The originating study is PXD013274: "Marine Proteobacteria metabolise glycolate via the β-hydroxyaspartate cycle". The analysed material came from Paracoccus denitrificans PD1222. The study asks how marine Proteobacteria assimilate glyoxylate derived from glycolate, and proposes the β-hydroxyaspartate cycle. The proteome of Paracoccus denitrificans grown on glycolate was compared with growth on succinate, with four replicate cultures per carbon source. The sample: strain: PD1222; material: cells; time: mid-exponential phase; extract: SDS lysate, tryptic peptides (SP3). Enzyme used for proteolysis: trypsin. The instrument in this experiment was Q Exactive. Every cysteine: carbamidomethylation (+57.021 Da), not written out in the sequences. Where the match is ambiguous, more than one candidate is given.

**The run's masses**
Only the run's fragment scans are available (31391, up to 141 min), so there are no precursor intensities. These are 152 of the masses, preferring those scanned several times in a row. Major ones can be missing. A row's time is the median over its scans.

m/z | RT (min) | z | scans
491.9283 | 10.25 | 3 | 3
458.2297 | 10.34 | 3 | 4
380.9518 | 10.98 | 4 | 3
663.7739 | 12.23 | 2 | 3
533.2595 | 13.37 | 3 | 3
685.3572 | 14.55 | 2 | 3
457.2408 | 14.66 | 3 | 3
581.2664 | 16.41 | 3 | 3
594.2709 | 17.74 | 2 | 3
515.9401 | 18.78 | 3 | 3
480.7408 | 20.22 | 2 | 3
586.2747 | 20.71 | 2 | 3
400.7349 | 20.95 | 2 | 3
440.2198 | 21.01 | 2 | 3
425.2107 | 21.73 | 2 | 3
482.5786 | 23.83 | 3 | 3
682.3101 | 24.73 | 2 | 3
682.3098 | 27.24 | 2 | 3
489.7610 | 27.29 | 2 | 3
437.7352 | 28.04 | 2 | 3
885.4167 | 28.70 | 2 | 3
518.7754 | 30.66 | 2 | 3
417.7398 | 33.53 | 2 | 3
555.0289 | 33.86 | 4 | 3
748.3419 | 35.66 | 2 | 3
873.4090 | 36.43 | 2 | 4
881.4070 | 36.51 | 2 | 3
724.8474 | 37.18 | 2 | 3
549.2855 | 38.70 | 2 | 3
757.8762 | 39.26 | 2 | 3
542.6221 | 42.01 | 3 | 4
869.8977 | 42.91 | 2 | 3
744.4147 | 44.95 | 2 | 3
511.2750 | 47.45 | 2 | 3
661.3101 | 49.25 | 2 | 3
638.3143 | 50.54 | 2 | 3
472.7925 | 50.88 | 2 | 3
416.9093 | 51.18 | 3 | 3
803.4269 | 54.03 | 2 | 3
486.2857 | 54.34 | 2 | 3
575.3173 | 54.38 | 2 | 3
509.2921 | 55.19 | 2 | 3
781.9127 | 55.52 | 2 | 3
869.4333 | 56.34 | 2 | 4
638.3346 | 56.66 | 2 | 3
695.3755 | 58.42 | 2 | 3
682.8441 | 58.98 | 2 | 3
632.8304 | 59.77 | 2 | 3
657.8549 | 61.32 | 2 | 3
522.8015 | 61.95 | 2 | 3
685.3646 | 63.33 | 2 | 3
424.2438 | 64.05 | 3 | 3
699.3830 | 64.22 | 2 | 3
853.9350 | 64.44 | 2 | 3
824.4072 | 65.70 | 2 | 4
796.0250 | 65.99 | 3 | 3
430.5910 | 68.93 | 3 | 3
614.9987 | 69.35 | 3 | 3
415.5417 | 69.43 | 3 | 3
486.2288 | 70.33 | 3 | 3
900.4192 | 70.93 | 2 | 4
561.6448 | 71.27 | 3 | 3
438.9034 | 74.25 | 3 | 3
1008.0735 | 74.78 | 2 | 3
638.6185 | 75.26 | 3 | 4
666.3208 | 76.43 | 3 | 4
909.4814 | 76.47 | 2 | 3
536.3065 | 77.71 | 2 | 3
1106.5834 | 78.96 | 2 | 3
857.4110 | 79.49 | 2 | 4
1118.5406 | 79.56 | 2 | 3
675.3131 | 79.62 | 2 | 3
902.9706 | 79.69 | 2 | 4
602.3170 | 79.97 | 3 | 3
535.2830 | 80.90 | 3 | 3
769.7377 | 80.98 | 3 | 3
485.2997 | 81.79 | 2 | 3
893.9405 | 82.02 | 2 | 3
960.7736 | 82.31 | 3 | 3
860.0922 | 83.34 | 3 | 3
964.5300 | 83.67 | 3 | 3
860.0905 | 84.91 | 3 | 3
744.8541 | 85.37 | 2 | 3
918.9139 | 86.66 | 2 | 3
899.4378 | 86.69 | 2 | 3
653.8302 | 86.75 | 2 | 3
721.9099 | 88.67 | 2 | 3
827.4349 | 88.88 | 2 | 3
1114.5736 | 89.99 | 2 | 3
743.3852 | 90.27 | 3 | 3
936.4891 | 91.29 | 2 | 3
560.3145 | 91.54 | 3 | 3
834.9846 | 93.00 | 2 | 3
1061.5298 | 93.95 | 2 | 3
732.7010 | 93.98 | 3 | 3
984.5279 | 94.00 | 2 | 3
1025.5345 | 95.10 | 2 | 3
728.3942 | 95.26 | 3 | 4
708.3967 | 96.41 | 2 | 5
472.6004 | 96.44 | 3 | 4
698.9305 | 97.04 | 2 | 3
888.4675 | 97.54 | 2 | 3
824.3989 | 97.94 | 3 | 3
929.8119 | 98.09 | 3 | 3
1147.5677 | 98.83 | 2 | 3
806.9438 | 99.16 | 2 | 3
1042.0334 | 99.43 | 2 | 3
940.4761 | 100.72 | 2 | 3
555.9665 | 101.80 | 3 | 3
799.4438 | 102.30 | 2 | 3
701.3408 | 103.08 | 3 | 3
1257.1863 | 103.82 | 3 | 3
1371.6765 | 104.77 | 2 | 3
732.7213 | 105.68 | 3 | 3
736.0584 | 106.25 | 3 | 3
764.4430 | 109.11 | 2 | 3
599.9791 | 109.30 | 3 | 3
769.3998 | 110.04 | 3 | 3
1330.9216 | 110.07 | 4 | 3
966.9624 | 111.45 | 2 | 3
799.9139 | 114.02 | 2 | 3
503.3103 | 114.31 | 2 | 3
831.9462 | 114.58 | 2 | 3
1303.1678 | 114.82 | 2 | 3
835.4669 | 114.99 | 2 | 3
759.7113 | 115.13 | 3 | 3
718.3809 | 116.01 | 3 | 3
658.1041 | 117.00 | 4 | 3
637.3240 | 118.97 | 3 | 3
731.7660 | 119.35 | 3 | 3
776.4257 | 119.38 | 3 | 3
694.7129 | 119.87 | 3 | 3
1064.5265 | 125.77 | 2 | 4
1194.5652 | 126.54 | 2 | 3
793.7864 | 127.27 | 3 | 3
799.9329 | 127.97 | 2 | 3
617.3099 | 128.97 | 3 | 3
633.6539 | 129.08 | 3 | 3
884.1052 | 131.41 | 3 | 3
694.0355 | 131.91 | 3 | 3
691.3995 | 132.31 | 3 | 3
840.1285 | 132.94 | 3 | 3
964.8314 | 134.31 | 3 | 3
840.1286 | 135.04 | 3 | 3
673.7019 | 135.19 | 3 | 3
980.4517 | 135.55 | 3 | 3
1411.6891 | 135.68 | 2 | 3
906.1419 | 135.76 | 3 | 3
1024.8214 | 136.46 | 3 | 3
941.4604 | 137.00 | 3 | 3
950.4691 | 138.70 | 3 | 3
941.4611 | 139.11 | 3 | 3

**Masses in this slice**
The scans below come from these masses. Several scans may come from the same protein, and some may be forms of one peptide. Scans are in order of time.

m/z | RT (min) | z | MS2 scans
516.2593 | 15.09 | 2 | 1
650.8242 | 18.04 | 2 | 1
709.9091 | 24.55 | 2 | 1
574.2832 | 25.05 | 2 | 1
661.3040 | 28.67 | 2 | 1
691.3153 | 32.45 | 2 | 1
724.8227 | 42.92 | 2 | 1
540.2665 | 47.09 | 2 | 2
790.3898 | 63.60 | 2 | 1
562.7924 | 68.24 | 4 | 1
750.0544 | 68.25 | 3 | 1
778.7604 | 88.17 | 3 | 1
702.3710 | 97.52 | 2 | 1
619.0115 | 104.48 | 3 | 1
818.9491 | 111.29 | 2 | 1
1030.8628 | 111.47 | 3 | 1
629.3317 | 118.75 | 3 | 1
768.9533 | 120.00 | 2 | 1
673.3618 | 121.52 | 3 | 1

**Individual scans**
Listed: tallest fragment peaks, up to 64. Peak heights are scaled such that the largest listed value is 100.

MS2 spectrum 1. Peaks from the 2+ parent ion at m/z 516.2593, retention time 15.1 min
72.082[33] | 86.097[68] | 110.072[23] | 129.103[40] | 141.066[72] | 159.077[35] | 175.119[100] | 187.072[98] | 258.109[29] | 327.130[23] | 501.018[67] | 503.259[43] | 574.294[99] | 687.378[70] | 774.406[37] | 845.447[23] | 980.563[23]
ID: ADASLAAQER
P(correct): 99%
From: Resolvase/invertase-type recombinase catalytic domain-containing protein (Pden_1154, A1B168)
Assignments:
72.082[33] [?] | 86.097[68] [immonium L/I] | 110.072[23] [?] | 129.103[40] [?] | 141.066[72] [?] | 159.077[35] [a2] | 175.119[100] [y1] | 187.072[98] [b2] | 258.109[29] [b3] | 327.130[23] [b4-H2O] | 501.018[67] [?] | 503.259[43] [y4] | 574.294[99] [y5] | 687.378[70] [y6] | 774.406[37] [y7] | 845.447[23] [y8] | 980.563[23] [?]

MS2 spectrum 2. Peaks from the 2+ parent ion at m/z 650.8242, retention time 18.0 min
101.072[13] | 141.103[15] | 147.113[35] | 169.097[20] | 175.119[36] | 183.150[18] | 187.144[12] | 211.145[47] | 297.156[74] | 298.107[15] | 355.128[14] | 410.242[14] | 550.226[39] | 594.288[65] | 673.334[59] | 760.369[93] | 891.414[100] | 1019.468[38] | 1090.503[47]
ID: LPAQMSGGQQQR
P(correct): 99%
From: Spermidine/putrescine import ATP-binding protein PotA (potA, A1BAX0)
Assignments:
101.072[13] [immonium Q] | 141.103[15] [int. PA-CO] | 147.113[35] [?] | 169.097[20] [int. PA] | 175.119[36] [y1] | 183.150[18] [a2] | 187.144[12] [?] | 211.145[47] [b2] | 297.156[74] [int. PAQ] | 298.107[15] [?] | 355.128[14] [?] | 410.242[14] [b4] | 550.226[39] [?] | 594.288[65] [y11^2] | 673.334[59] [y6] | 760.369[93] [y7] | 891.414[100] [y8] | 1019.468[38] [y9] | 1090.503[47] [y10]

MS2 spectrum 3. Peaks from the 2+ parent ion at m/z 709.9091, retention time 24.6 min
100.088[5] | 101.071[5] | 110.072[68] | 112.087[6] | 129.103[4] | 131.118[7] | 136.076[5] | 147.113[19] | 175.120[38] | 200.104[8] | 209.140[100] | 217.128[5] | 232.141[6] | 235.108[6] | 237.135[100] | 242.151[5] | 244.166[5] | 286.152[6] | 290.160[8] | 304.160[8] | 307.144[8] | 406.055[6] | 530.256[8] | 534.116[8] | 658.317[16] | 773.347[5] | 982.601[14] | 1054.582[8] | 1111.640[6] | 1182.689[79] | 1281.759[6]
ID: HVAEAEGRPVLLK
P(correct): 90%
From: Zinc metalloprotease (Pden_3998, A1B970)
Assignments:
100.088[5] [?] | 101.071[5] [?] | 110.072[68] [immonium H] | 112.087[6] [immonium R-NH3] | 129.103[4] [y1-H2O] | 131.118[7] [?] | 136.076[5] [?] | 147.113[19] [y1] | 175.120[38] [?] | 200.104[8] [?] | 209.140[100] [a2] | 217.128[5] [?] | 232.141[6] [?] | 235.108[6] [?] | 237.135[100] [b2] | 242.151[5] [?] | 244.166[5] [?] | 286.152[6] [?] | 290.160[8] [b3-H2O] | 304.160[8] [?] | 307.144[8] [?] | 406.055[6] [?] | 530.256[8] [?] | 534.116[8] [?] | 658.317[16] [?] | 773.347[5] [?] | 982.601[14] [y9] | 1054.582[8] [?] | 1111.640[6] [y10] | 1182.689[79] [y11] | 1281.759[6] [y12]

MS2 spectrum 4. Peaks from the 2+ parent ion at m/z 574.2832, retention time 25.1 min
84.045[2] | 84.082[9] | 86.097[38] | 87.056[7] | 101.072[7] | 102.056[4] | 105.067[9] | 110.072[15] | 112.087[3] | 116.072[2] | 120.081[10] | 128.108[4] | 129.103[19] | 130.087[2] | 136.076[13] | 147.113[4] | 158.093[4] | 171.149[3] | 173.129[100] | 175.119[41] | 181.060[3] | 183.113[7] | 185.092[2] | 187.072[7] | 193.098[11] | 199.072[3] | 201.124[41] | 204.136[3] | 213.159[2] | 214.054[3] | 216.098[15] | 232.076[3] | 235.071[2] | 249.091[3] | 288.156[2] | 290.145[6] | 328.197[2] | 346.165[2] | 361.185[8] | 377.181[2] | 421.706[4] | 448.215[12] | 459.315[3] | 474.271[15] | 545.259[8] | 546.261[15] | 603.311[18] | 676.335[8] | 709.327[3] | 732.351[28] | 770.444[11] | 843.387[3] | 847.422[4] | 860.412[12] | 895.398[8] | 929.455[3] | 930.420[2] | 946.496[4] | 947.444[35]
ID: SLSQEELADR
P(correct): 99%
From: Transcriptional regulator, XRE family (Pden_0130, A1AYA3)
Assignments:
84.045[2] [immonium E-H2O] | 84.082[9] [?] | 86.097[38] [immonium L/I] | 87.056[7] [?] | 101.072[7] [immonium Q] | 102.056[4] [immonium E] | 105.067[9] [?] | 110.072[15] [?] | 112.087[3] [immonium R-NH3] | 116.072[2] [?] | 120.081[10] [?] | 128.108[4] [?] | 129.103[19] [?] | 130.087[2] [?] | 136.076[13] [?] | 147.113[4] [?] | 158.093[4] [y1-NH3] | 171.149[3] [?] | 173.129[100] [a2] | 175.119[41] [y1] | 181.060[3] [?] | 183.113[7] [b2-H2O] | 185.092[2] [?] | 187.072[7] [int. AD] | 193.098[11] [?] | 199.072[3] [?] | 201.124[41] [b2] | 204.136[3] [?] | 213.159[2] [?] | 214.054[3] [?] | 216.098[15] [int. SQ] | 232.076[3] [?] | 235.071[2] [?] | 249.091[3] [?] | 288.156[2] [b3] | 290.145[6] [y2] | 328.197[2] [?] | 346.165[2] [?] | 361.185[8] [y3] | 377.181[2] [?] | 421.706[4] [y7-H2O^2] | 448.215[12] [?] | 459.315[3] [?] | 474.271[15] [y4] | 545.259[8] [b5] | 546.261[15] [?] | 603.311[18] [y5] | 676.335[8] [?] | 709.327[3] [?] | 732.351[28] [y6] | 770.444[11] [?] | 843.387[3] [y7-NH3] | 847.422[4] [?] | 860.412[12] [y7] | 895.398[8] [?] | 929.455[3] [?] | 930.420[2] [y8-NH3] | 946.496[4] [?] | 947.444[35] [y8]

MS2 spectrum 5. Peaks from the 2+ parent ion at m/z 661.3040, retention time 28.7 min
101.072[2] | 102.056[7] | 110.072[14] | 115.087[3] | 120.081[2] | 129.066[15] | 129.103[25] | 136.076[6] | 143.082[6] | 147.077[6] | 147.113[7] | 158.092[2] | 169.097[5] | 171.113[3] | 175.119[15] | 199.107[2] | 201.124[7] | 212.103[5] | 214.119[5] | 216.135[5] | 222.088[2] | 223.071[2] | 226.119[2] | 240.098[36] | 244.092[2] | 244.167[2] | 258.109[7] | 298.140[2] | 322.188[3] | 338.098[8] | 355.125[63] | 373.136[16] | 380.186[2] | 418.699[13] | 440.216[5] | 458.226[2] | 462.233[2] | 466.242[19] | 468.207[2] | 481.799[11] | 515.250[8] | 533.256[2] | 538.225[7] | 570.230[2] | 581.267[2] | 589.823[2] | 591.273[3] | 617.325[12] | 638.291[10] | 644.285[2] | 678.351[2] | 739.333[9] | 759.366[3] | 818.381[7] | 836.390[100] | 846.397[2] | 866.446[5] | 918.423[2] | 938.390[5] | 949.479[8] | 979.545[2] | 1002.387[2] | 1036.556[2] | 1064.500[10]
ID: EQDLPTGDGYAR
P(correct): 99%
From: Zinc metalloprotease (Pden_3998, A1B970)
Assignments:
101.072[2] [immonium Q] | 102.056[7] [a1] | 110.072[14] [?] | 115.087[3] [?] | 120.081[2] [?] | 129.066[15] [?] | 129.103[25] [?] | 136.076[6] [immonium Y] | 143.082[6] [?] | 147.077[6] [?] | 147.113[7] [?] | 158.092[2] [y1-NH3] | 169.097[5] [?] | 171.113[3] [int. PT-CO] | 175.119[15] [y1] | 199.107[2] [int. PT] | 201.124[7] [?] | 212.103[5] [?] | 214.119[5] [?] | 216.135[5] [?] | 222.088[2] [?] | 223.071[2] [?] | 226.119[2] [?] | 240.098[36] [b2-H2O] | 244.092[2] [int. QD] | 244.167[2] [?] | 258.109[7] [b2] | 298.140[2] [?] | 322.188[3] [?] | 338.098[8] [?] | 355.125[63] [b3-H2O] | 373.136[16] [b3] | 380.186[2] [?] | 418.699[13] [y8^2] | 440.216[5] [?] | 458.226[2] [?] | 462.233[2] [?] | 466.242[19] [y4] | 468.207[2] [b4-H2O] | 481.799[11] [?] | 515.250[8] [?] | 533.256[2] [?] | 538.225[7] [?] | 570.230[2] [?] | 581.267[2] [y5] | 589.823[2] [?] | 591.273[3] [?] | 617.325[12] [?] | 638.291[10] [y6] | 644.285[2] [?] | 678.351[2] [?] | 739.333[9] [y7] | 759.366[3] [?] | 818.381[7] [y8-H2O] | 836.390[100] [y8] | 846.397[2] [?] | 866.446[5] [?] | 918.423[2] [?] | 938.390[5] [?] | 949.479[8] [y9] | 979.545[2] [?] | 1002.387[2] [?] | 1036.556[2] [?] | 1064.500[10] [y10]

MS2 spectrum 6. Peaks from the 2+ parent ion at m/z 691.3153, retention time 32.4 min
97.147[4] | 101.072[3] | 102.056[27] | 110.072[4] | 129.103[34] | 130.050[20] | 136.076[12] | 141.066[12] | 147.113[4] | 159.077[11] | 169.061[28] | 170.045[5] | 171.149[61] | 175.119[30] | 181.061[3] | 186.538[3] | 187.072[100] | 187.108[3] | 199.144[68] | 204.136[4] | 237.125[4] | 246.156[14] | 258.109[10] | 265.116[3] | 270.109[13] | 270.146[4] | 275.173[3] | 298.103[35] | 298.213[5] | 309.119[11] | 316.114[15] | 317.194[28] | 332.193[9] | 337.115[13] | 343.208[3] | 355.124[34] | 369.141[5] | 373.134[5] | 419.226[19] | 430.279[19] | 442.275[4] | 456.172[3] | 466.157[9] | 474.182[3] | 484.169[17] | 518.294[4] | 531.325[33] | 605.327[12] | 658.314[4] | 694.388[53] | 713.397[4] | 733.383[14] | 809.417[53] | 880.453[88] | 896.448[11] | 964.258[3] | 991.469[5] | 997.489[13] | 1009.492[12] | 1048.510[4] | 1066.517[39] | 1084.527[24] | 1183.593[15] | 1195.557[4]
ID: EGEGEADYTLAAR
P(correct): 99%
From: Zinc metalloprotease (Pden_3998, A1B970)
Assignments:
97.147[4] [?] | 101.072[3] [?] | 102.056[27] [a1] | 110.072[4] [?] | 129.103[34] [?] | 130.050[20] [?] | 136.076[12] [immonium Y] | 141.066[12] [?] | 147.113[4] [?] | 159.077[11] [a2] | 169.061[28] [b2-H2O] | 170.045[5] [?] | 171.149[61] [?] | 175.119[30] [y1] | 181.061[3] [?] | 186.538[3] [?] | 187.072[100] [b2] | 187.108[3] [?] | 199.144[68] [?] | 204.136[4] [?] | 237.125[4] [int. YT-CO] | 246.156[14] [y2] | 258.109[10] [int. GEA] | 265.116[3] [int. YT] | 270.109[13] [?] | 270.146[4] [?] | 275.173[3] [?] | 298.103[35] [b3-H2O] | 298.213[5] [?] | 309.119[11] [?] | 316.114[15] [b3] | 317.194[28] [y3] | 332.193[9] [?] | 337.115[13] [?] | 343.208[3] [?] | 355.124[34] [b4-H2O] | 369.141[5] [?] | 373.134[5] [b4] | 419.226[19] [?] | 430.279[19] [y4] | 442.275[4] [?] | 456.172[3] [?] | 466.157[9] [?] | 474.182[3] [?] | 484.169[17] [b5-H2O] | 518.294[4] [?] | 531.325[33] [y5] | 605.327[12] [?] | 658.314[4] [?] | 694.388[53] [y6] | 713.397[4] [?] | 733.383[14] [?] | 809.417[53] [y7] | 880.453[88] [y8] | 896.448[11] [?] | 964.258[3] [?] | 991.469[5] [?] | 997.489[13] [?] | 1009.492[12] [y9] | 1048.510[4] [y10-H2O] | 1066.517[39] [y10] | 1084.527[24] [?] | 1183.593[15] [?] | 1195.557[4] [y11]
Probably co-isolated: VVVSTYQSVSGAGK, 2+, precursor 691.37. Ions: y1 147.11, b2 199.14, y2 204.14, y3 275.17, b3 298.21, y4 332.19, y5 419.23, y6 518.29, y7 605.33, y8 733.38, y9 896.45, y10 997.49, y11 1084.53, y12 1183.59

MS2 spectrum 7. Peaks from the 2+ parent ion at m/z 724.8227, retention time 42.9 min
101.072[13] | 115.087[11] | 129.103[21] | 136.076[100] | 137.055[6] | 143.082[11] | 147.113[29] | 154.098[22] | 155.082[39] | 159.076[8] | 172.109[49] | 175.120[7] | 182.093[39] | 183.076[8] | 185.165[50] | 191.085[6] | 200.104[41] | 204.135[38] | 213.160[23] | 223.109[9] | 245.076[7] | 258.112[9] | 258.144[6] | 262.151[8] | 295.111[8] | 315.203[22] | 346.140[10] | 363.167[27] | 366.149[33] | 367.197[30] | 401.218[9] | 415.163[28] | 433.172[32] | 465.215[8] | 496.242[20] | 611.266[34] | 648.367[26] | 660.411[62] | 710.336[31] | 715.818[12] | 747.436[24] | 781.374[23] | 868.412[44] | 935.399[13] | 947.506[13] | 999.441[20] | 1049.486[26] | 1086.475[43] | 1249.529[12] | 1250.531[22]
ID: QAYSMSAVDEYGK
P(correct): 99%
From: L-glutamine synthetase (Pden_1397, A1B1V4)
Assignments:
101.072[13] [a1] | 115.087[11] [?] | 129.103[21] [y1-H2O] | 136.076[100] [immonium Y] | 137.055[6] [?] | 143.082[11] [?] | 147.113[29] [y1] | 154.098[22] [?] | 155.082[39] [?] | 159.076[8] [int. SA] | 172.109[49] [a2] | 175.120[7] [?] | 182.093[39] [b2-H2O] | 183.076[8] [b2-NH3] | 185.165[50] [?] | 191.085[6] [?] | 200.104[41] [b2] | 204.135[38] [y2] | 213.160[23] [?] | 223.109[9] [?] | 245.076[7] [int. DE] | 258.112[9] [?] | 258.144[6] [int. SAV] | 262.151[8] [?] | 295.111[8] [?] | 315.203[22] [?] | 346.140[10] [b3-NH3] | 363.167[27] [b3] | 366.149[33] [?] | 367.197[30] [y3] | 401.218[9] [?] | 415.163[28] [?] | 433.172[32] [b4-NH3] | 465.215[8] [?] | 496.242[20] [y4] | 611.266[34] [y5] | 648.367[26] [?] | 660.411[62] [?] | 710.336[31] [y6] | 715.818[12] [prec-H2O^2] | 747.436[24] [?] | 781.374[23] [y7] | 868.412[44] [y8] | 935.399[13] [b9-H2O] | 947.506[13] [?] | 999.441[20] [y9] | 1049.486[26] [?] | 1086.475[43] [y10] | 1249.529[12] [y11] | 1250.531[22] [?]

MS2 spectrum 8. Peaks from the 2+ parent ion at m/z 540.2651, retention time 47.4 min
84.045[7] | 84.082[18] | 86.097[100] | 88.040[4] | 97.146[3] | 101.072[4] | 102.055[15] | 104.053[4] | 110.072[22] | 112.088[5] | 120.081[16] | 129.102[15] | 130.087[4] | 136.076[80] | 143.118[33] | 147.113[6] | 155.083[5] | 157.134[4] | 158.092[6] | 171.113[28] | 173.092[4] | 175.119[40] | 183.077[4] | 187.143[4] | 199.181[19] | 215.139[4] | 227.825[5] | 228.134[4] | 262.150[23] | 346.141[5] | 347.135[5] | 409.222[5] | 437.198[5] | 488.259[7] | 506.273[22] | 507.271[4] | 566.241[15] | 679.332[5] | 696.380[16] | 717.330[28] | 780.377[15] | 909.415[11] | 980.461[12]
ID: VAETLEMMR
P(correct): 99%
From: Spermidine/putrescine import ATP-binding protein PotA (potA, A1BAX0)
Assignments:
84.045[7] [immonium E-H2O] | 84.082[18] [?] | 86.097[100] [immonium L/I] | 88.040[4] [?] | 97.146[3] [?] | 101.072[4] [?] | 102.055[15] [immonium E] | 104.053[4] [immonium M] | 110.072[22] [?] | 112.088[5] [immonium R-NH3] | 120.081[16] [?] | 129.102[15] [?] | 130.087[4] [?] | 136.076[80] [?] | 143.118[33] [a2] | 147.113[6] [?] | 155.083[5] [?] | 157.134[4] [?] | 158.092[6] [y1-NH3] | 171.113[28] [b2] | 173.092[4] [?] | 175.119[40] [y1] | 183.077[4] [?] | 187.143[4] [int. TL-CO] | 199.181[19] [?] | 215.139[4] [int. TL] | 227.825[5] [?] | 228.134[4] [?] | 262.150[23] [?] | 346.141[5] [?] | 347.135[5] [?] | 409.222[5] [?] | 437.198[5] [y3] | 488.259[7] [?] | 506.273[22] [?] | 507.271[4] [?] | 566.241[15] [y4] | 679.332[5] [y5] | 696.380[16] [?] | 717.330[28] [?] | 780.377[15] [y6] | 909.415[11] [y7] | 980.461[12] [y8]

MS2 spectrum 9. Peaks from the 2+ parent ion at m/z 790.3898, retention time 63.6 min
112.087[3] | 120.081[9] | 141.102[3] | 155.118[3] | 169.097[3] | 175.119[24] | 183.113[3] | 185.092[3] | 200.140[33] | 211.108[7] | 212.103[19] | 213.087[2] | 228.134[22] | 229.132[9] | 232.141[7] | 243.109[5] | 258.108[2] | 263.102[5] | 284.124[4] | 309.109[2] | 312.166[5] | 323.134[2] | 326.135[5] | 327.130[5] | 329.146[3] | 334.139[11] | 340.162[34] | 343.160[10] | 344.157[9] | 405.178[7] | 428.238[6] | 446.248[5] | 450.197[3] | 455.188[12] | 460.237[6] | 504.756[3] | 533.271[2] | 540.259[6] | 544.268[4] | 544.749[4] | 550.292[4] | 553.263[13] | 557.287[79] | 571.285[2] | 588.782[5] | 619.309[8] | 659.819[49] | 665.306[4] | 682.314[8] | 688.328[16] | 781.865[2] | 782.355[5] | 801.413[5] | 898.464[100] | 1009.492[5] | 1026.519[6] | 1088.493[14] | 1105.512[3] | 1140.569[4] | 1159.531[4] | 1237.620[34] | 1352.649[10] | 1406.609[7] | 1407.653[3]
ID: NIDPNQPIMPPMGR
P(correct): 99%
From: L-glutamine synthetase (Pden_1397, A1B1V4)
Assignments:
112.087[3] [immonium R-NH3] | 120.081[9] [?] | 141.102[3] [?] | 155.118[3] [?] | 169.097[3] [?] | 175.119[24] [y1] | 183.113[3] [?] | 185.092[3] [int. DP-CO] | 200.140[33] [a2] | 211.108[7] [b2-NH3] | 212.103[19] [int. PN] | 213.087[2] [int. DP] | 228.134[22] [b2] | 229.132[9] [?] | 232.141[7] [y2] | 243.109[5] [int. NQ] | 258.108[2] [?] | 263.102[5] [?] | 284.124[4] [?] | 309.109[2] [?] | 312.166[5] [?] | 323.134[2] [?] | 326.135[5] [b3-NH3] | 327.130[5] [int. DPN] | 329.146[3] [?] | 334.139[11] [?] | 340.162[34] [int. PNQ] | 343.160[10] [b3] | 344.157[9] [?] | 405.178[7] [?] | 428.238[6] [?] | 446.248[5] [?] | 450.197[3] [?] | 455.188[12] [int. DPNQ] | 460.237[6] [y4] | 504.756[3] [?] | 533.271[2] [?] | 540.259[6] [y5-NH3] | 544.268[4] [?] | 544.749[4] [?] | 550.292[4] [?] | 553.263[13] [?] | 557.287[79] [y5] | 571.285[2] [?] | 588.782[5] [?] | 619.309[8] [y11^2] | 659.819[49] [?] | 665.306[4] [?] | 682.314[8] [b6] | 688.328[16] [y6] | 781.865[2] [?] | 782.355[5] [?] | 801.413[5] [y7] | 898.464[100] [y8] | 1009.492[5] [y9-NH3] | 1026.519[6] [y9] | 1088.493[14] [?] | 1105.512[3] [?] | 1140.569[4] [y10] | 1159.531[4] [?] | 1237.620[34] [y11] | 1352.649[10] [y12] | 1406.609[7] [?] | 1407.653[3] [?]

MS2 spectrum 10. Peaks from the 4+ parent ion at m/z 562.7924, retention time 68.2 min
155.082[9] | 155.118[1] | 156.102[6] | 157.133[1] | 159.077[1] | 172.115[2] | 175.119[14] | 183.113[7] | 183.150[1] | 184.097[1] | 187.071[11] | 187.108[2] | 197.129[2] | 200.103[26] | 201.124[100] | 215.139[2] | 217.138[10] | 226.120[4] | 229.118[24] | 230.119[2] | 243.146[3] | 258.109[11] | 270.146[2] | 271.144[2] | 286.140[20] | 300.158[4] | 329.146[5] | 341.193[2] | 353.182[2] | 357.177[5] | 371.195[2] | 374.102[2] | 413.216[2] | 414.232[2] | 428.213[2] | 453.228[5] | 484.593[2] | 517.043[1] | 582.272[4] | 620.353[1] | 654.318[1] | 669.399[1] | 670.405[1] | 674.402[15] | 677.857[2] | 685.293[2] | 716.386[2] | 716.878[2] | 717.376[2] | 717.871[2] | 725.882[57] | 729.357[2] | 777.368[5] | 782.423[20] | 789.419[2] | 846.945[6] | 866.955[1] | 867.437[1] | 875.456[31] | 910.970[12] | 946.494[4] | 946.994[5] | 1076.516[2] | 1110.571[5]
ID: DLGAAAGELPSRPSHDWTVLR
P(correct): 99%
From: Zinc metalloprotease (Pden_3998, A1B970)
Assignments:
155.082[9] [?] | 155.118[1] [?] | 156.102[6] [?] | 157.133[1] [?] | 159.077[1] [int. GE-CO] | 172.115[2] [?] | 175.119[14] [y1] | 183.113[7] [?] | 183.150[1] [?] | 184.097[1] [?] | 187.071[11] [int. GE] | 187.108[2] [?] | 197.129[2] [?] | 200.103[26] [int. GAA] | 201.124[100] [a2] | 215.139[2] [?] | 217.138[10] [?] | 226.120[4] [?] | 229.118[24] [b2] | 230.119[2] [b2+i] | 243.146[3] [?] | 258.109[11] [int. AGE] | 270.146[2] [?] | 271.144[2] [?] | 286.140[20] [b3] | 300.158[4] [int. GEL] | 329.146[5] [int. AAGE] | 341.193[2] [int. PSR] | 353.182[2] [?] | 357.177[5] [b4] | 371.195[2] [int. AGEL] | 374.102[2] [?] | 413.216[2] [?] | 414.232[2] [?] | 428.213[2] [b5] | 453.228[5] [?] | 484.593[2] [?] | 517.043[1] [?] | 582.272[4] [?] | 620.353[1] [?] | 654.318[1] [b19^3] | 669.399[1] [?] | 670.405[1] [?] | 674.402[15] [y5] | 677.857[2] [?] | 685.293[2] [?] | 716.386[2] [?] | 716.878[2] [y12-H2O^2] | 717.376[2] [y12-H2O^2+i] | 717.871[2] [?] | 725.882[57] [y12^2] | 729.357[2] [?] | 777.368[5] [?] | 782.423[20] [y13^2] | 789.419[2] [y6] | 846.945[6] [y14^2] | 866.955[1] [?] | 867.437[1] [?] | 875.456[31] [y15^2] | 910.970[12] [y16^2] | 946.494[4] [y17^2] | 946.994[5] [y17^2+i] | 1076.516[2] [?] | 1110.571[5] [y9]

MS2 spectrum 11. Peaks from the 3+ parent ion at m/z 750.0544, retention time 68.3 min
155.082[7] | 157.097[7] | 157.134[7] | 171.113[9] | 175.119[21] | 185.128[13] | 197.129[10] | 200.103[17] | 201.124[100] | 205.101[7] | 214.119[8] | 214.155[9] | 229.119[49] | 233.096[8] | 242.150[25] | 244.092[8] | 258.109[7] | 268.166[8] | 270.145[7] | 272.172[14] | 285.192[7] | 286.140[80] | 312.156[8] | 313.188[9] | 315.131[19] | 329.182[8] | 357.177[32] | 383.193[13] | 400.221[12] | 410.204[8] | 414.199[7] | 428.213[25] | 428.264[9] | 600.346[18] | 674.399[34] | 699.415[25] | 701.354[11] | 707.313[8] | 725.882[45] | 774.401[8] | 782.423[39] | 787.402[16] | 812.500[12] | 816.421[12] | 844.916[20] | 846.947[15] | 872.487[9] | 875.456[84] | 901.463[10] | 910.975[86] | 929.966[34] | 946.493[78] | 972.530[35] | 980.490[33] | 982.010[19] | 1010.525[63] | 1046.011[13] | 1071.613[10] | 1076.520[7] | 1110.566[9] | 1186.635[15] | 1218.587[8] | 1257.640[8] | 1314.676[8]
The same neutral mass as scan 10, in a different charge state and at about the same time. Recurring here: scan 10's y5, y9, y12^2, y13^2, y14^2, y15^2, y16^2 and y17^2.
ID: DLGAAAGELPSRPSHDWTVLR
P(correct): 99%
From: Zinc metalloprotease (Pden_3998, A1B970)
Assignments:
155.082[7] [?] | 157.097[7] [?] | 157.134[7] [?] | 171.113[9] [int. LG] | 175.119[21] [y1] | 185.128[13] [?] | 197.129[10] [?] | 200.103[17] [int. GAA] | 201.124[100] [a2] | 205.101[7] [?] | 214.119[8] [int. AAA] | 214.155[9] [?] | 229.119[49] [b2] | 233.096[8] [?] | 242.150[25] [int. LGA] | 244.092[8] [?] | 258.109[7] [int. AGE] | 268.166[8] [?] | 270.145[7] [?] | 272.172[14] [?] | 285.192[7] [?] | 286.140[80] [b3] | 312.156[8] [?] | 313.188[9] [int. LGAA] | 315.131[19] [?] | 329.182[8] [a4] | 357.177[32] [b4] | 383.193[13] [?] | 400.221[12] [a5] | 410.204[8] [b5-H2O] | 414.199[7] [?] | 428.213[25] [b5] | 428.264[9] [?] | 600.346[18] [?] | 674.399[34] [y5] | 699.415[25] [?] | 701.354[11] [?] | 707.313[8] [?] | 725.882[45] [y12^2] | 774.401[8] [?] | 782.423[39] [y13^2] | 787.402[16] [?] | 812.500[12] [?] | 816.421[12] [?] | 844.916[20] [?] | 846.947[15] [y14^2] | 872.487[9] [?] | 875.456[84] [y15^2] | 901.463[10] [?] | 910.975[86] [y16^2] | 929.966[34] [?] | 946.493[78] [y17^2] | 972.530[35] [?] | 980.490[33] [?] | 982.010[19] [y18^2] | 1010.525[63] [y19^2] | 1046.011[13] [?] | 1071.613[10] [?] | 1076.520[7] [?] | 1110.566[9] [y9] | 1186.635[15] [?] | 1218.587[8] [?] | 1257.640[8] [?] | 1314.676[8] [?]

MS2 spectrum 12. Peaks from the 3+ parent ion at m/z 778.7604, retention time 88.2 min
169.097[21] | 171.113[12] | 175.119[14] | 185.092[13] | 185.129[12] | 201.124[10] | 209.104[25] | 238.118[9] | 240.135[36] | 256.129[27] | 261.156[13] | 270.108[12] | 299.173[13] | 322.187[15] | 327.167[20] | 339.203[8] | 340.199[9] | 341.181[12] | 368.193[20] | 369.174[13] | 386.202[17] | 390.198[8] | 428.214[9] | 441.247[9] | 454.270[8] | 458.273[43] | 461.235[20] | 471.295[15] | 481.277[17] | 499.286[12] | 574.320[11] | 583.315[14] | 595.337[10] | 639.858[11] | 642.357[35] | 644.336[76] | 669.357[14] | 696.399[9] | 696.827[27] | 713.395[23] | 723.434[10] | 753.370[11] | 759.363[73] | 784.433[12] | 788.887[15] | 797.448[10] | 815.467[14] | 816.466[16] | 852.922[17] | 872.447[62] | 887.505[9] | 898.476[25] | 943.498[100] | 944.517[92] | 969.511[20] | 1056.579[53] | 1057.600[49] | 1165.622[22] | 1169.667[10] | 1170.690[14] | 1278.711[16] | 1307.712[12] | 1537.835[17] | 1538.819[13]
ID: SPAATAGLKPGDVILAIDGEPVSR
P(correct): 99%
From: Zinc metalloprotease (Pden_3998, A1B970)
Assignments:
169.097[21] [int. PA] | 171.113[12] [?] | 175.119[14] [y1] | 185.092[13] [b2] | 185.129[12] [int. LA] | 201.124[10] [?] | 209.104[25] [?] | 238.118[9] [b3-H2O] | 240.135[36] [int. PAA] | 256.129[27] [b3] | 261.156[13] [?] | 270.108[12] [int. PGD] | 299.173[13] [?] | 322.187[15] [?] | 327.167[20] [b4] | 339.203[8] [?] | 340.199[9] [?] | 341.181[12] [int. PAAT] | 368.193[20] [?] | 369.174[13] [?] | 386.202[17] [?] | 390.198[8] [?] | 428.214[9] [b5] | 441.247[9] [y4-NH3] | 454.270[8] [?] | 458.273[43] [y4] | 461.235[20] [?] | 471.295[15] [?] | 481.277[17] [?] | 499.286[12] [?] | 574.320[11] [?] | 583.315[14] [b13^2] | 595.337[10] [?] | 639.858[11] [b14^2] | 642.357[35] [?] | 644.336[76] [y6] | 669.357[14] [b8] | 696.399[9] [b15^2] | 696.827[27] [?] | 713.395[23] [?] | 723.434[10] [?] | 753.370[11] [?] | 759.363[73] [y7] | 784.433[12] [?] | 788.887[15] [?] | 797.448[10] [b9] | 815.467[14] [?] | 816.466[16] [?] | 852.922[17] [?] | 872.447[62] [y8] | 887.505[9] [?] | 898.476[25] [?] | 943.498[100] [?] | 944.517[92] [?] | 969.511[20] [?] | 1056.579[53] [y10] | 1057.600[49] [?] | 1165.622[22] [b13] | 1169.667[10] [?] | 1170.690[14] [?] | 1278.711[16] [b14] | 1307.712[12] [?] | 1537.835[17] [y15] | 1538.819[13] [?]
Probably co-isolated: IGAGSLIGAGALIAENK, 2+, precursor 777.95. Ions: b2 171.11, y2 261.16, b4 299.17, b5 386.20, y3 390.20, y4 461.24, b6 499.29, y5 574.32, y8 815.47

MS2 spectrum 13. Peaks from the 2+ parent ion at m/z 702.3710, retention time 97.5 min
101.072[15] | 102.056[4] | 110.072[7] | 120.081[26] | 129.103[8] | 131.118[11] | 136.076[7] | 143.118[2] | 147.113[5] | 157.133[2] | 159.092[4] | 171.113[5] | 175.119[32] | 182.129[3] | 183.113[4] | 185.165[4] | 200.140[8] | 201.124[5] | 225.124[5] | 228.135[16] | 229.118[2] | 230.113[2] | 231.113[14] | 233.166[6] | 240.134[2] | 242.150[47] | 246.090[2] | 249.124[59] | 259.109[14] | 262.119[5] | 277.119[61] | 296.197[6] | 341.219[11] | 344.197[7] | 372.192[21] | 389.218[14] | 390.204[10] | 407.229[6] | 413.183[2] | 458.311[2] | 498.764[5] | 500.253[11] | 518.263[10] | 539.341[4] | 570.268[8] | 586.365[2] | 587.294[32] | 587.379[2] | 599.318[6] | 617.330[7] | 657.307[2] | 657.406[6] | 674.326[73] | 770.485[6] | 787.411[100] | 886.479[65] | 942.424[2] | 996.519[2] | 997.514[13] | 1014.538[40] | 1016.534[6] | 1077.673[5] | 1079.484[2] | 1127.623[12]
ID: EFLQVISPWER
P(correct): 99%
From: L-glutamine synthetase (Pden_1397, A1B1V4)
Assignments:
101.072[15] [immonium Q] | 102.056[4] [a1] | 110.072[7] [?] | 120.081[26] [immonium F] | 129.103[8] [?] | 131.118[11] [?] | 136.076[7] [?] | 143.118[2] [?] | 147.113[5] [?] | 157.133[2] [?] | 159.092[4] [immonium W] | 171.113[5] [?] | 175.119[32] [y1] | 182.129[3] [?] | 183.113[4] [int. IS-H2O] | 185.165[4] [?] | 200.140[8] [int. QV-CO] | 201.124[5] [int. IS] | 225.124[5] [?] | 228.135[16] [int. QV] | 229.118[2] [?] | 230.113[2] [?] | 231.113[14] [?] | 233.166[6] [?] | 240.134[2] [?] | 242.150[47] [int. LQ] | 246.090[2] [?] | 249.124[59] [a2] | 259.109[14] [b2-H2O] | 262.119[5] [?] | 277.119[61] [b2] | 296.197[6] [?] | 341.219[11] [int. LQV] | 344.197[7] [?] | 372.192[21] [b3-H2O] | 389.218[14] [int. FLQ] | 390.204[10] [b3] | 407.229[6] [?] | 413.183[2] [int. PWE] | 458.311[2] [?] | 498.764[5] [y8-H2O^2] | 500.253[11] [b4-H2O] | 518.263[10] [b4] | 539.341[4] [?] | 570.268[8] [y4-NH3] | 586.365[2] [?] | 587.294[32] [y4] | 587.379[2] [?] | 599.318[6] [b5-H2O] | 617.330[7] [b5] | 657.307[2] [?] | 657.406[6] [?] | 674.326[73] [y5] | 770.485[6] [?] | 787.411[100] [y6] | 886.479[65] [y7] | 942.424[2] [?] | 996.519[2] [y8-H2O] | 997.514[13] [y8-NH3] | 1014.538[40] [y8] | 1016.534[6] [?] | 1077.673[5] [?] | 1079.484[2] [?] | 1127.623[12] [y9]

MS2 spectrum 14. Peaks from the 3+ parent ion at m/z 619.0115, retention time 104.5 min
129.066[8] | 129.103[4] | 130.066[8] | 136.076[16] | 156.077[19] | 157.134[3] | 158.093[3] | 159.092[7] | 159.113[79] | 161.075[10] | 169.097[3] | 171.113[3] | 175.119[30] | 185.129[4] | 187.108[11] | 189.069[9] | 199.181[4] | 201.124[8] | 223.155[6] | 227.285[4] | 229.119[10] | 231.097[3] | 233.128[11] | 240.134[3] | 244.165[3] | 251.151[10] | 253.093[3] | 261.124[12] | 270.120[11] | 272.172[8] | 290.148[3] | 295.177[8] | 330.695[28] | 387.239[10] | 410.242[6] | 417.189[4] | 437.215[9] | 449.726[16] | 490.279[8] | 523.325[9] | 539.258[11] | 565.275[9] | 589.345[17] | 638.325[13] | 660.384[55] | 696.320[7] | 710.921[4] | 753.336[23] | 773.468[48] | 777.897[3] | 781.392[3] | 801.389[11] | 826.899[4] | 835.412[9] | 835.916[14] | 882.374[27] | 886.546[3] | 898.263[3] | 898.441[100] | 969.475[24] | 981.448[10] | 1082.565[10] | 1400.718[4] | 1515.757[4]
ID: HLPAAVALLAPYVNSYR
P(correct): 99%
From: L-glutamine synthetase (Pden_1397, A1B1V4)
Assignments:
129.066[8] [?] | 129.103[4] [?] | 130.066[8] [?] | 136.076[16] [immonium Y] | 156.077[19] [?] | 157.134[3] [int. AL-CO] | 158.093[3] [y1-NH3] | 159.092[7] [?] | 159.113[79] [?] | 161.075[10] [?] | 169.097[3] [int. PA] | 171.113[3] [int. AV] | 175.119[30] [y1] | 185.129[4] [int. AL] | 187.108[11] [?] | 189.069[9] [?] | 199.181[4] [?] | 201.124[8] [?] | 223.155[6] [a2] | 227.285[4] [?] | 229.119[10] [?] | 231.097[3] [?] | 233.128[11] [?] | 240.134[3] [int. PAA] | 244.165[3] [?] | 251.151[10] [b2] | 253.093[3] [?] | 261.124[12] [y4-H2O^2] | 270.120[11] [?] | 272.172[8] [?] | 290.148[3] [?] | 295.177[8] [b6^2] | 330.695[28] [b7^2] | 387.239[10] [b8^2] | 410.242[6] [int. PAAVA] | 417.189[4] [?] | 437.215[9] [?] | 449.726[16] [y7^2] | 490.279[8] [b5] | 523.325[9] [int. PAAVAL] | 539.258[11] [y4] | 565.275[9] [?] | 589.345[17] [b6] | 638.325[13] [y5] | 660.384[55] [b7] | 696.320[7] [?] | 710.921[4] [?] | 753.336[23] [?] | 773.468[48] [b8] | 777.897[3] [?] | 781.392[3] [?] | 801.389[11] [y6] | 826.899[4] [?] | 835.412[9] [?] | 835.916[14] [?] | 882.374[27] [?] | 886.546[3] [b9] | 898.263[3] [?] | 898.441[100] [y7] | 969.475[24] [y8] | 981.448[10] [?] | 1082.565[10] [y9] | 1400.718[4] [?] | 1515.757[4] [?]
Probably co-isolated: GMETEVEVVEGMQFDR, 3+, precursor 619.28. Ions: b2 189.07, y2 290.15, y3 437.22, y4 565.28, y6 753.34, y7 882.37, y8 981.45

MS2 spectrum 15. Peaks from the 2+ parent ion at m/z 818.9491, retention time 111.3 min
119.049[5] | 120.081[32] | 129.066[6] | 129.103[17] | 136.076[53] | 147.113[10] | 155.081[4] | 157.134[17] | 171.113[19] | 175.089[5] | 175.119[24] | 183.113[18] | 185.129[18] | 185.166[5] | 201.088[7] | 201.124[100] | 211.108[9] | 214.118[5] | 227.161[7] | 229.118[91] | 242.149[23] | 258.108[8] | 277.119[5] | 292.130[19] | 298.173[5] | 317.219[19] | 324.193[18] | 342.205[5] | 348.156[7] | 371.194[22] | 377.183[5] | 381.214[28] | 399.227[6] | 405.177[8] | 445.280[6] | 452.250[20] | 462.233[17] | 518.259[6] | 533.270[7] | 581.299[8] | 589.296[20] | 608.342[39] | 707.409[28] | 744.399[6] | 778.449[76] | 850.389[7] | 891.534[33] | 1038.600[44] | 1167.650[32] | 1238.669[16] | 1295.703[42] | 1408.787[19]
ID: EVLGAEFIAVYQAVK
P(correct): 99%
From: L-glutamine synthetase (Pden_1397, A1B1V4)
Assignments:
119.049[5] [?] | 120.081[32] [immonium F] | 129.066[6] [int. GA] | 129.103[17] [y1-H2O] | 136.076[53] [immonium Y] | 147.113[10] [y1] | 155.081[4] [?] | 157.134[17] [int. IA-CO] | 171.113[19] [int. LG] | 175.089[5] [?] | 175.119[24] [?] | 183.113[18] [?] | 185.129[18] [int. IA] | 185.166[5] [?] | 201.088[7] [int. AE] | 201.124[100] [a2] | 211.108[9] [b2-H2O] | 214.118[5] [?] | 227.161[7] [?] | 229.118[91] [b2] | 242.149[23] [int. LGA] | 258.108[8] [int. GAE] | 277.119[5] [int. EF] | 292.130[19] [int. YQ] | 298.173[5] [?] | 317.219[19] [y3] | 324.193[18] [b3-H2O] | 342.205[5] [b3] | 348.156[7] [int. AEF] | 371.194[22] [int. LGAE] | 377.183[5] [?] | 381.214[28] [b4-H2O] | 399.227[6] [b4] | 405.177[8] [int. GAEF] | 445.280[6] [y4] | 452.250[20] [b5-H2O] | 462.233[17] [int. AVYQ] | 518.259[6] [?] | 533.270[7] [?] | 581.299[8] [b6-H2O] | 589.296[20] [?] | 608.342[39] [y5] | 707.409[28] [y6] | 744.399[6] [?] | 778.449[76] [y7] | 850.389[7] [?] | 891.534[33] [y8] | 1038.600[44] [y9] | 1167.650[32] [y10] | 1238.669[16] [y11] | 1295.703[42] [y12] | 1408.787[19] [y13]

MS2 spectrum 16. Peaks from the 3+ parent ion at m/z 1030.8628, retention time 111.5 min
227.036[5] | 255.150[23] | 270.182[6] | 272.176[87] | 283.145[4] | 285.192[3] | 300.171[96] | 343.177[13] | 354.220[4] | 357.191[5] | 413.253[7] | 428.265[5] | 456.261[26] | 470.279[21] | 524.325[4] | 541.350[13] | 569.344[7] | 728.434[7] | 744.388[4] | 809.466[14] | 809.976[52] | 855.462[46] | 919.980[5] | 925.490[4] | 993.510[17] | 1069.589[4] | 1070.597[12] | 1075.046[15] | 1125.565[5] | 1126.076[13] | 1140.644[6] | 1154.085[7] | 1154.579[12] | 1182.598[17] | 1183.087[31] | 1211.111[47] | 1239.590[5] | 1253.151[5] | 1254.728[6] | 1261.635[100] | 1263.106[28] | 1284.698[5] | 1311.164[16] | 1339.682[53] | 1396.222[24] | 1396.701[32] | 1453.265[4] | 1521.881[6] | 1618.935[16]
ID: WLIGVTGGGTYFEPATRPAAMGEALGIGAAR
P(correct): 90%
From: Zinc metalloprotease (Pden_3998, A1B970)
Assignments:
227.036[5] [?] | 255.150[23] [?] | 270.182[6] [int. IGV] | 272.176[87] [a2] | 283.145[4] [?] | 285.192[3] [?] | 300.171[96] [b2] | 343.177[13] [?] | 354.220[4] [?] | 357.191[5] [y4-NH3] | 413.253[7] [b3] | 428.265[5] [?] | 456.261[26] [?] | 470.279[21] [b4] | 524.325[4] [?] | 541.350[13] [a5] | 569.344[7] [b5] | 728.434[7] [y8] | 744.388[4] [?] | 809.466[14] [?] | 809.976[52] [?] | 855.462[46] [y18^2] | 919.980[5] [y19^2] | 925.490[4] [?] | 993.510[17] [y20^2] | 1069.589[4] [?] | 1070.597[12] [?] | 1075.046[15] [y21^2] | 1125.565[5] [y22^2] | 1126.076[13] [y22^2+i] | 1140.644[6] [?] | 1154.085[7] [y23^2] | 1154.579[12] [y23^2+i] | 1182.598[17] [y24^2] | 1183.087[31] [?] | 1211.111[47] [y25^2] | 1239.590[5] [?] | 1253.151[5] [?] | 1254.728[6] [?] | 1261.635[100] [y26^2] | 1263.106[28] [?] | 1284.698[5] [y14] | 1311.164[16] [y27^2] | 1339.682[53] [y28^2] | 1396.222[24] [y29^2] | 1396.701[32] [?] | 1453.265[4] [?] | 1521.881[6] [?] | 1618.935[16] [?]

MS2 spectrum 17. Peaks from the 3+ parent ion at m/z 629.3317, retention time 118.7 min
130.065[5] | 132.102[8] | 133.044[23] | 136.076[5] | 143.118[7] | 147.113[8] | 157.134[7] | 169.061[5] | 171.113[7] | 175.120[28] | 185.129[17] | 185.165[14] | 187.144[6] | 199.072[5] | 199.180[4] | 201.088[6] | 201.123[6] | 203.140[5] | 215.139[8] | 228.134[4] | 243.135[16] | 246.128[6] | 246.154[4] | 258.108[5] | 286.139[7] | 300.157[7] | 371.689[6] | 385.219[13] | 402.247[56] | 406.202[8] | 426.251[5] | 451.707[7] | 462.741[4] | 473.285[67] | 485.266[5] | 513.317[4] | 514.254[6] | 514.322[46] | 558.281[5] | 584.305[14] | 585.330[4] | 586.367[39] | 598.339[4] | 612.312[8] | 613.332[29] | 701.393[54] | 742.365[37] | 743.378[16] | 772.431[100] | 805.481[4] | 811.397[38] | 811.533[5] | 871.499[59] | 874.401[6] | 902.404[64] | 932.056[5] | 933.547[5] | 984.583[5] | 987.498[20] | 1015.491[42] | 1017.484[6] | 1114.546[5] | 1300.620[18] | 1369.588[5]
ID: RLDEVECIVADIAGVAR
P(correct): 99%
From: L-glutamine synthetase (Pden_1397, A1B1V4)
Assignments:
130.065[5] [?] | 132.102[8] [?] | 133.044[23] [immonium C(cam)] | 136.076[5] [?] | 143.118[7] [int. VA-CO] | 147.113[8] [?] | 157.134[7] [int. IA-CO] | 169.061[5] [?] | 171.113[7] [int. VA] | 175.120[28] [y1] | 185.129[17] [int. IA] | 185.165[14] [?] | 187.144[6] [?] | 199.072[5] [?] | 199.180[4] [?] | 201.088[6] [?] | 201.123[6] [?] | 203.140[5] [?] | 215.139[8] [?] | 228.134[4] [int. AGV] | 243.135[16] [?] | 246.128[6] [?] | 246.154[4] [y2] | 258.108[5] [?] | 286.139[7] [int. VAD] | 300.157[7] [int. ADI] | 371.689[6] [b6^2] | 385.219[13] [b3] | 402.247[56] [y4] | 406.202[8] [?] | 426.251[5] [?] | 451.707[7] [b7^2] | 462.741[4] [?] | 473.285[67] [y5] | 485.266[5] [?] | 513.317[4] [?] | 514.254[6] [b4] | 514.322[46] [?] | 558.281[5] [?] | 584.305[14] [b10-H2O^2] | 585.330[4] [?] | 586.367[39] [y6] | 598.339[4] [?] | 612.312[8] [?] | 613.332[29] [b5] | 701.393[54] [y7] | 742.365[37] [b6] | 743.378[16] [?] | 772.431[100] [y8] | 805.481[4] [?] | 811.397[38] [?] | 811.533[5] [?] | 871.499[59] [y9] | 874.401[6] [?] | 902.404[64] [b7] | 932.056[5] [?] | 933.547[5] [?] | 984.583[5] [y10] | 987.498[20] [a8] | 1015.491[42] [b8] | 1017.484[6] [?] | 1114.546[5] [b9] | 1300.620[18] [b11] | 1369.588[5] [?]

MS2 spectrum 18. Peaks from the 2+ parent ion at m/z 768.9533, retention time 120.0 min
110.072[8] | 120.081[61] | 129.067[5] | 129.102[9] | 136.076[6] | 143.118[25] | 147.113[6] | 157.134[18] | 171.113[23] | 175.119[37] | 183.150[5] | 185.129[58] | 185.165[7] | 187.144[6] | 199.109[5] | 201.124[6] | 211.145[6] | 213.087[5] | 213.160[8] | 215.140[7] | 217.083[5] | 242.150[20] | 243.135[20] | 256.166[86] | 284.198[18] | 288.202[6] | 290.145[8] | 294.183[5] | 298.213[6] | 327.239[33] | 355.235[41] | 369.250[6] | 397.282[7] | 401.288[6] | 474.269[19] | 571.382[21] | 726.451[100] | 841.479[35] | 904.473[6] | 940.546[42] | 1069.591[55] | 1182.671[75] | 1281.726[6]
ID: LAAVLEVDPVELLR
P(correct): 99%
From: Transcriptional regulator, XRE family (Pden_0130, A1AYA3)
Assignments:
110.072[8] [?] | 120.081[61] [?] | 129.067[5] [?] | 129.102[9] [?] | 136.076[6] [?] | 143.118[25] [int. AV-CO] | 147.113[6] [?] | 157.134[18] [a2] | 171.113[23] [int. AV] | 175.119[37] [y1] | 183.150[5] [?] | 185.129[58] [b2] | 185.165[7] [int. VL-CO] | 187.144[6] [?] | 199.109[5] [?] | 201.124[6] [?] | 211.145[6] [?] | 213.087[5] [int. DP] | 213.160[8] [int. VL] | 215.140[7] [int. LE-CO] | 217.083[5] [?] | 242.150[20] [int. AAV] | 243.135[20] [int. LE] | 256.166[86] [b3] | 284.198[18] [int. AVL] | 288.202[6] [y2] | 290.145[8] [?] | 294.183[5] [?] | 298.213[6] [?] | 327.239[33] [a4] | 355.235[41] [b4] | 369.250[6] [?] | 397.282[7] [?] | 401.288[6] [y3] | 474.269[19] [?] | 571.382[21] [?] | 726.451[100] [y6] | 841.479[35] [y7] | 904.473[6] [?] | 940.546[42] [y8] | 1069.591[55] [y9] | 1182.671[75] [y10] | 1281.726[6] [?]

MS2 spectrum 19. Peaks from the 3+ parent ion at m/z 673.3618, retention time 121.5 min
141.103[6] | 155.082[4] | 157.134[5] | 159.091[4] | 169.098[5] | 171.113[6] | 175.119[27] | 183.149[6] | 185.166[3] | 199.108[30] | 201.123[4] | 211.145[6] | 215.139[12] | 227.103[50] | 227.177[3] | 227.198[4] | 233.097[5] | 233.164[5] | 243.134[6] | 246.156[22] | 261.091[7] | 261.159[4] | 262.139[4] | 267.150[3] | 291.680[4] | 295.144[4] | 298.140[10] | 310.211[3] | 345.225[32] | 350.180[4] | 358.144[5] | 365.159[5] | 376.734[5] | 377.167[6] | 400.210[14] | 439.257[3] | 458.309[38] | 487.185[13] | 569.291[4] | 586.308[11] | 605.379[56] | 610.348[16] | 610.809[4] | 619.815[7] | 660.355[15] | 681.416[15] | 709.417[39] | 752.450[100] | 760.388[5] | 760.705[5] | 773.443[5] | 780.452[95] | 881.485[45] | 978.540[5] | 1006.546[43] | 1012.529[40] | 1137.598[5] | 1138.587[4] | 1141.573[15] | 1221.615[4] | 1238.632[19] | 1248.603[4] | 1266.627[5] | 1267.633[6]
ID: GWRPIVAPEMEFFLVAR
P(correct): 99%
From: L-glutamine synthetase (Pden_1397, A1B1V4)
Assignments:
141.103[6] [int. AP-CO] | 155.082[4] [?] | 157.134[5] [?] | 159.091[4] [immonium W] | 169.098[5] [int. AP] | 171.113[6] [?] | 175.119[27] [y1] | 183.149[6] [int. PI-CO] | 185.166[3] [?] | 199.108[30] [int. PE-CO] | 201.123[4] [?] | 211.145[6] [int. PI] | 215.139[12] [?] | 227.103[50] [int. PE] | 227.177[3] [?] | 227.198[4] [?] | 233.097[5] [int. EM-CO] | 233.164[5] [int. FL-CO] | 243.134[6] [?] | 246.156[22] [y2] | 261.091[7] [int. EM] | 261.159[4] [int. FL] | 262.139[4] [?] | 267.150[3] [int. FF-CO] | 291.680[4] [?] | 295.144[4] [int. FF] | 298.140[10] [int. APE] | 310.211[3] [int. PIV] | 345.225[32] [y3] | 350.180[4] [?] | 358.144[5] [int. PEM] | 365.159[5] [?] | 376.734[5] [?] | 377.167[6] [?] | 400.210[14] [b3] | 439.257[3] [b8^2] | 458.309[38] [y4] | 487.185[13] [int. PEME] | 569.291[4] [?] | 586.308[11] [?] | 605.379[56] [y5] | 610.348[16] [b5] | 610.809[4] [y10-H2O^2] | 619.815[7] [y10^2] | 660.355[15] [?] | 681.416[15] [a6] | 709.417[39] [b6] | 752.450[100] [y6] | 760.388[5] [?] | 760.705[5] [?] | 773.443[5] [?] | 780.452[95] [b7] | 881.485[45] [y7] | 978.540[5] [?] | 1006.546[43] [b9] | 1012.529[40] [y8] | 1137.598[5] [b10] | 1138.587[4] [?] | 1141.573[15] [y9] | 1221.615[4] [?] | 1238.632[19] [y10] | 1248.603[4] [?] | 1266.627[5] [b11] | 1267.633[6] [b11+i]
Probably co-isolated: LGLPHFYDSAFIGLLDDK, 3+, precursor 674.35. Ions: b2 171.11, y2 262.14, y3 377.17, y6 660.36, y7 773.44, b11 1248.60

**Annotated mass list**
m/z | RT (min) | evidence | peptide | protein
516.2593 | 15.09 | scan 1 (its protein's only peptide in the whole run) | ADASLAAQER | Resolvase/invertase-type recombinase catalytic domain-containing protein (A1B168) (rests on one peptide)
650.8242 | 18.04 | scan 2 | LPAQMSGGQQQR | potA
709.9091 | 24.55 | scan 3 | HVAEAEGRPVLLK | Zinc metalloprotease (A1B970)
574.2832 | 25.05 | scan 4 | SLSQEELADR | Transcriptional regulator, XRE family (A1AYA3)
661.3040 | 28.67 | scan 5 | EQDLPTGDGYAR | Zinc metalloprotease (A1B970)
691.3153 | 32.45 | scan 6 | EGEGEADYTLAAR | Zinc metalloprotease (A1B970)
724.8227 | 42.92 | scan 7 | QAYSMSAVDEYGK | L-glutamine synthetase (A1B1V4)
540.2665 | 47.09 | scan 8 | VAETLEMMR | potA
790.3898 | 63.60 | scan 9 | NIDPNQPIMPPMGR | L-glutamine synthetase (A1B1V4)
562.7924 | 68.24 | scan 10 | DLGAAAGELPSRPSHDWTVLR | Zinc metalloprotease (A1B970)
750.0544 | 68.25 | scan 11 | DLGAAAGELPSRPSHDWTVLR | Zinc metalloprotease (A1B970)
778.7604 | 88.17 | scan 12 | SPAATAGLKPGDVILAIDGEPVSR | Zinc metalloprotease (A1B970)
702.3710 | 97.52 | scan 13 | EFLQVISPWER | L-glutamine synthetase (A1B1V4)
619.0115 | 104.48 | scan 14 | HLPAAVALLAPYVNSYR | L-glutamine synthetase (A1B1V4)
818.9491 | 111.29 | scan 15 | EVLGAEFIAVYQAVK | L-glutamine synthetase (A1B1V4)
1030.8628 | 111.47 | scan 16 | WLIGVTGGGTYFEPATRPAAMGEALGIGAAR | Zinc metalloprotease (A1B970)
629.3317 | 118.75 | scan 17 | RLDEVECIVADIAGVAR | L-glutamine synthetase (A1B1V4)
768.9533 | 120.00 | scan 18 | LAAVLEVDPVELLR | Transcriptional regulator, XRE family (A1AYA3)
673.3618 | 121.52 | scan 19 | GWRPIVAPEMEFFLVAR | L-glutamine synthetase (A1B1V4)

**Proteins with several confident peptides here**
- Scans 2 and 8: 2 peptides of Spermidine/putrescine import ATP-binding protein PotA (potA, A1BAX0). These scans cover residues 143-151 and 159-170 of its 382 residues.
- Scans 3, 5, 6, 10, 11, 12 and 16: 6 peptides of Zinc metalloprotease (Pden_3998, A1B970). These scans cover residues 178-198, 222-245, 252-264, 268-292 and 294-324 of its 441 residues.
- Scans 4 and 18: 2 peptides of Transcriptional regulator, XRE family (Pden_0130, A1AYA3). These scans cover residues 26-35 and 61-74 of its 78 residues.
- Scans 7, 9, 13, 14, 15, 17 and 19: 7 peptides of L-glutamine synthetase (Pden_1397, A1B1V4). These scans cover residues 21-37, 133-163, 172-184, 298-314, 415-429 and 435-445 of its 452 residues.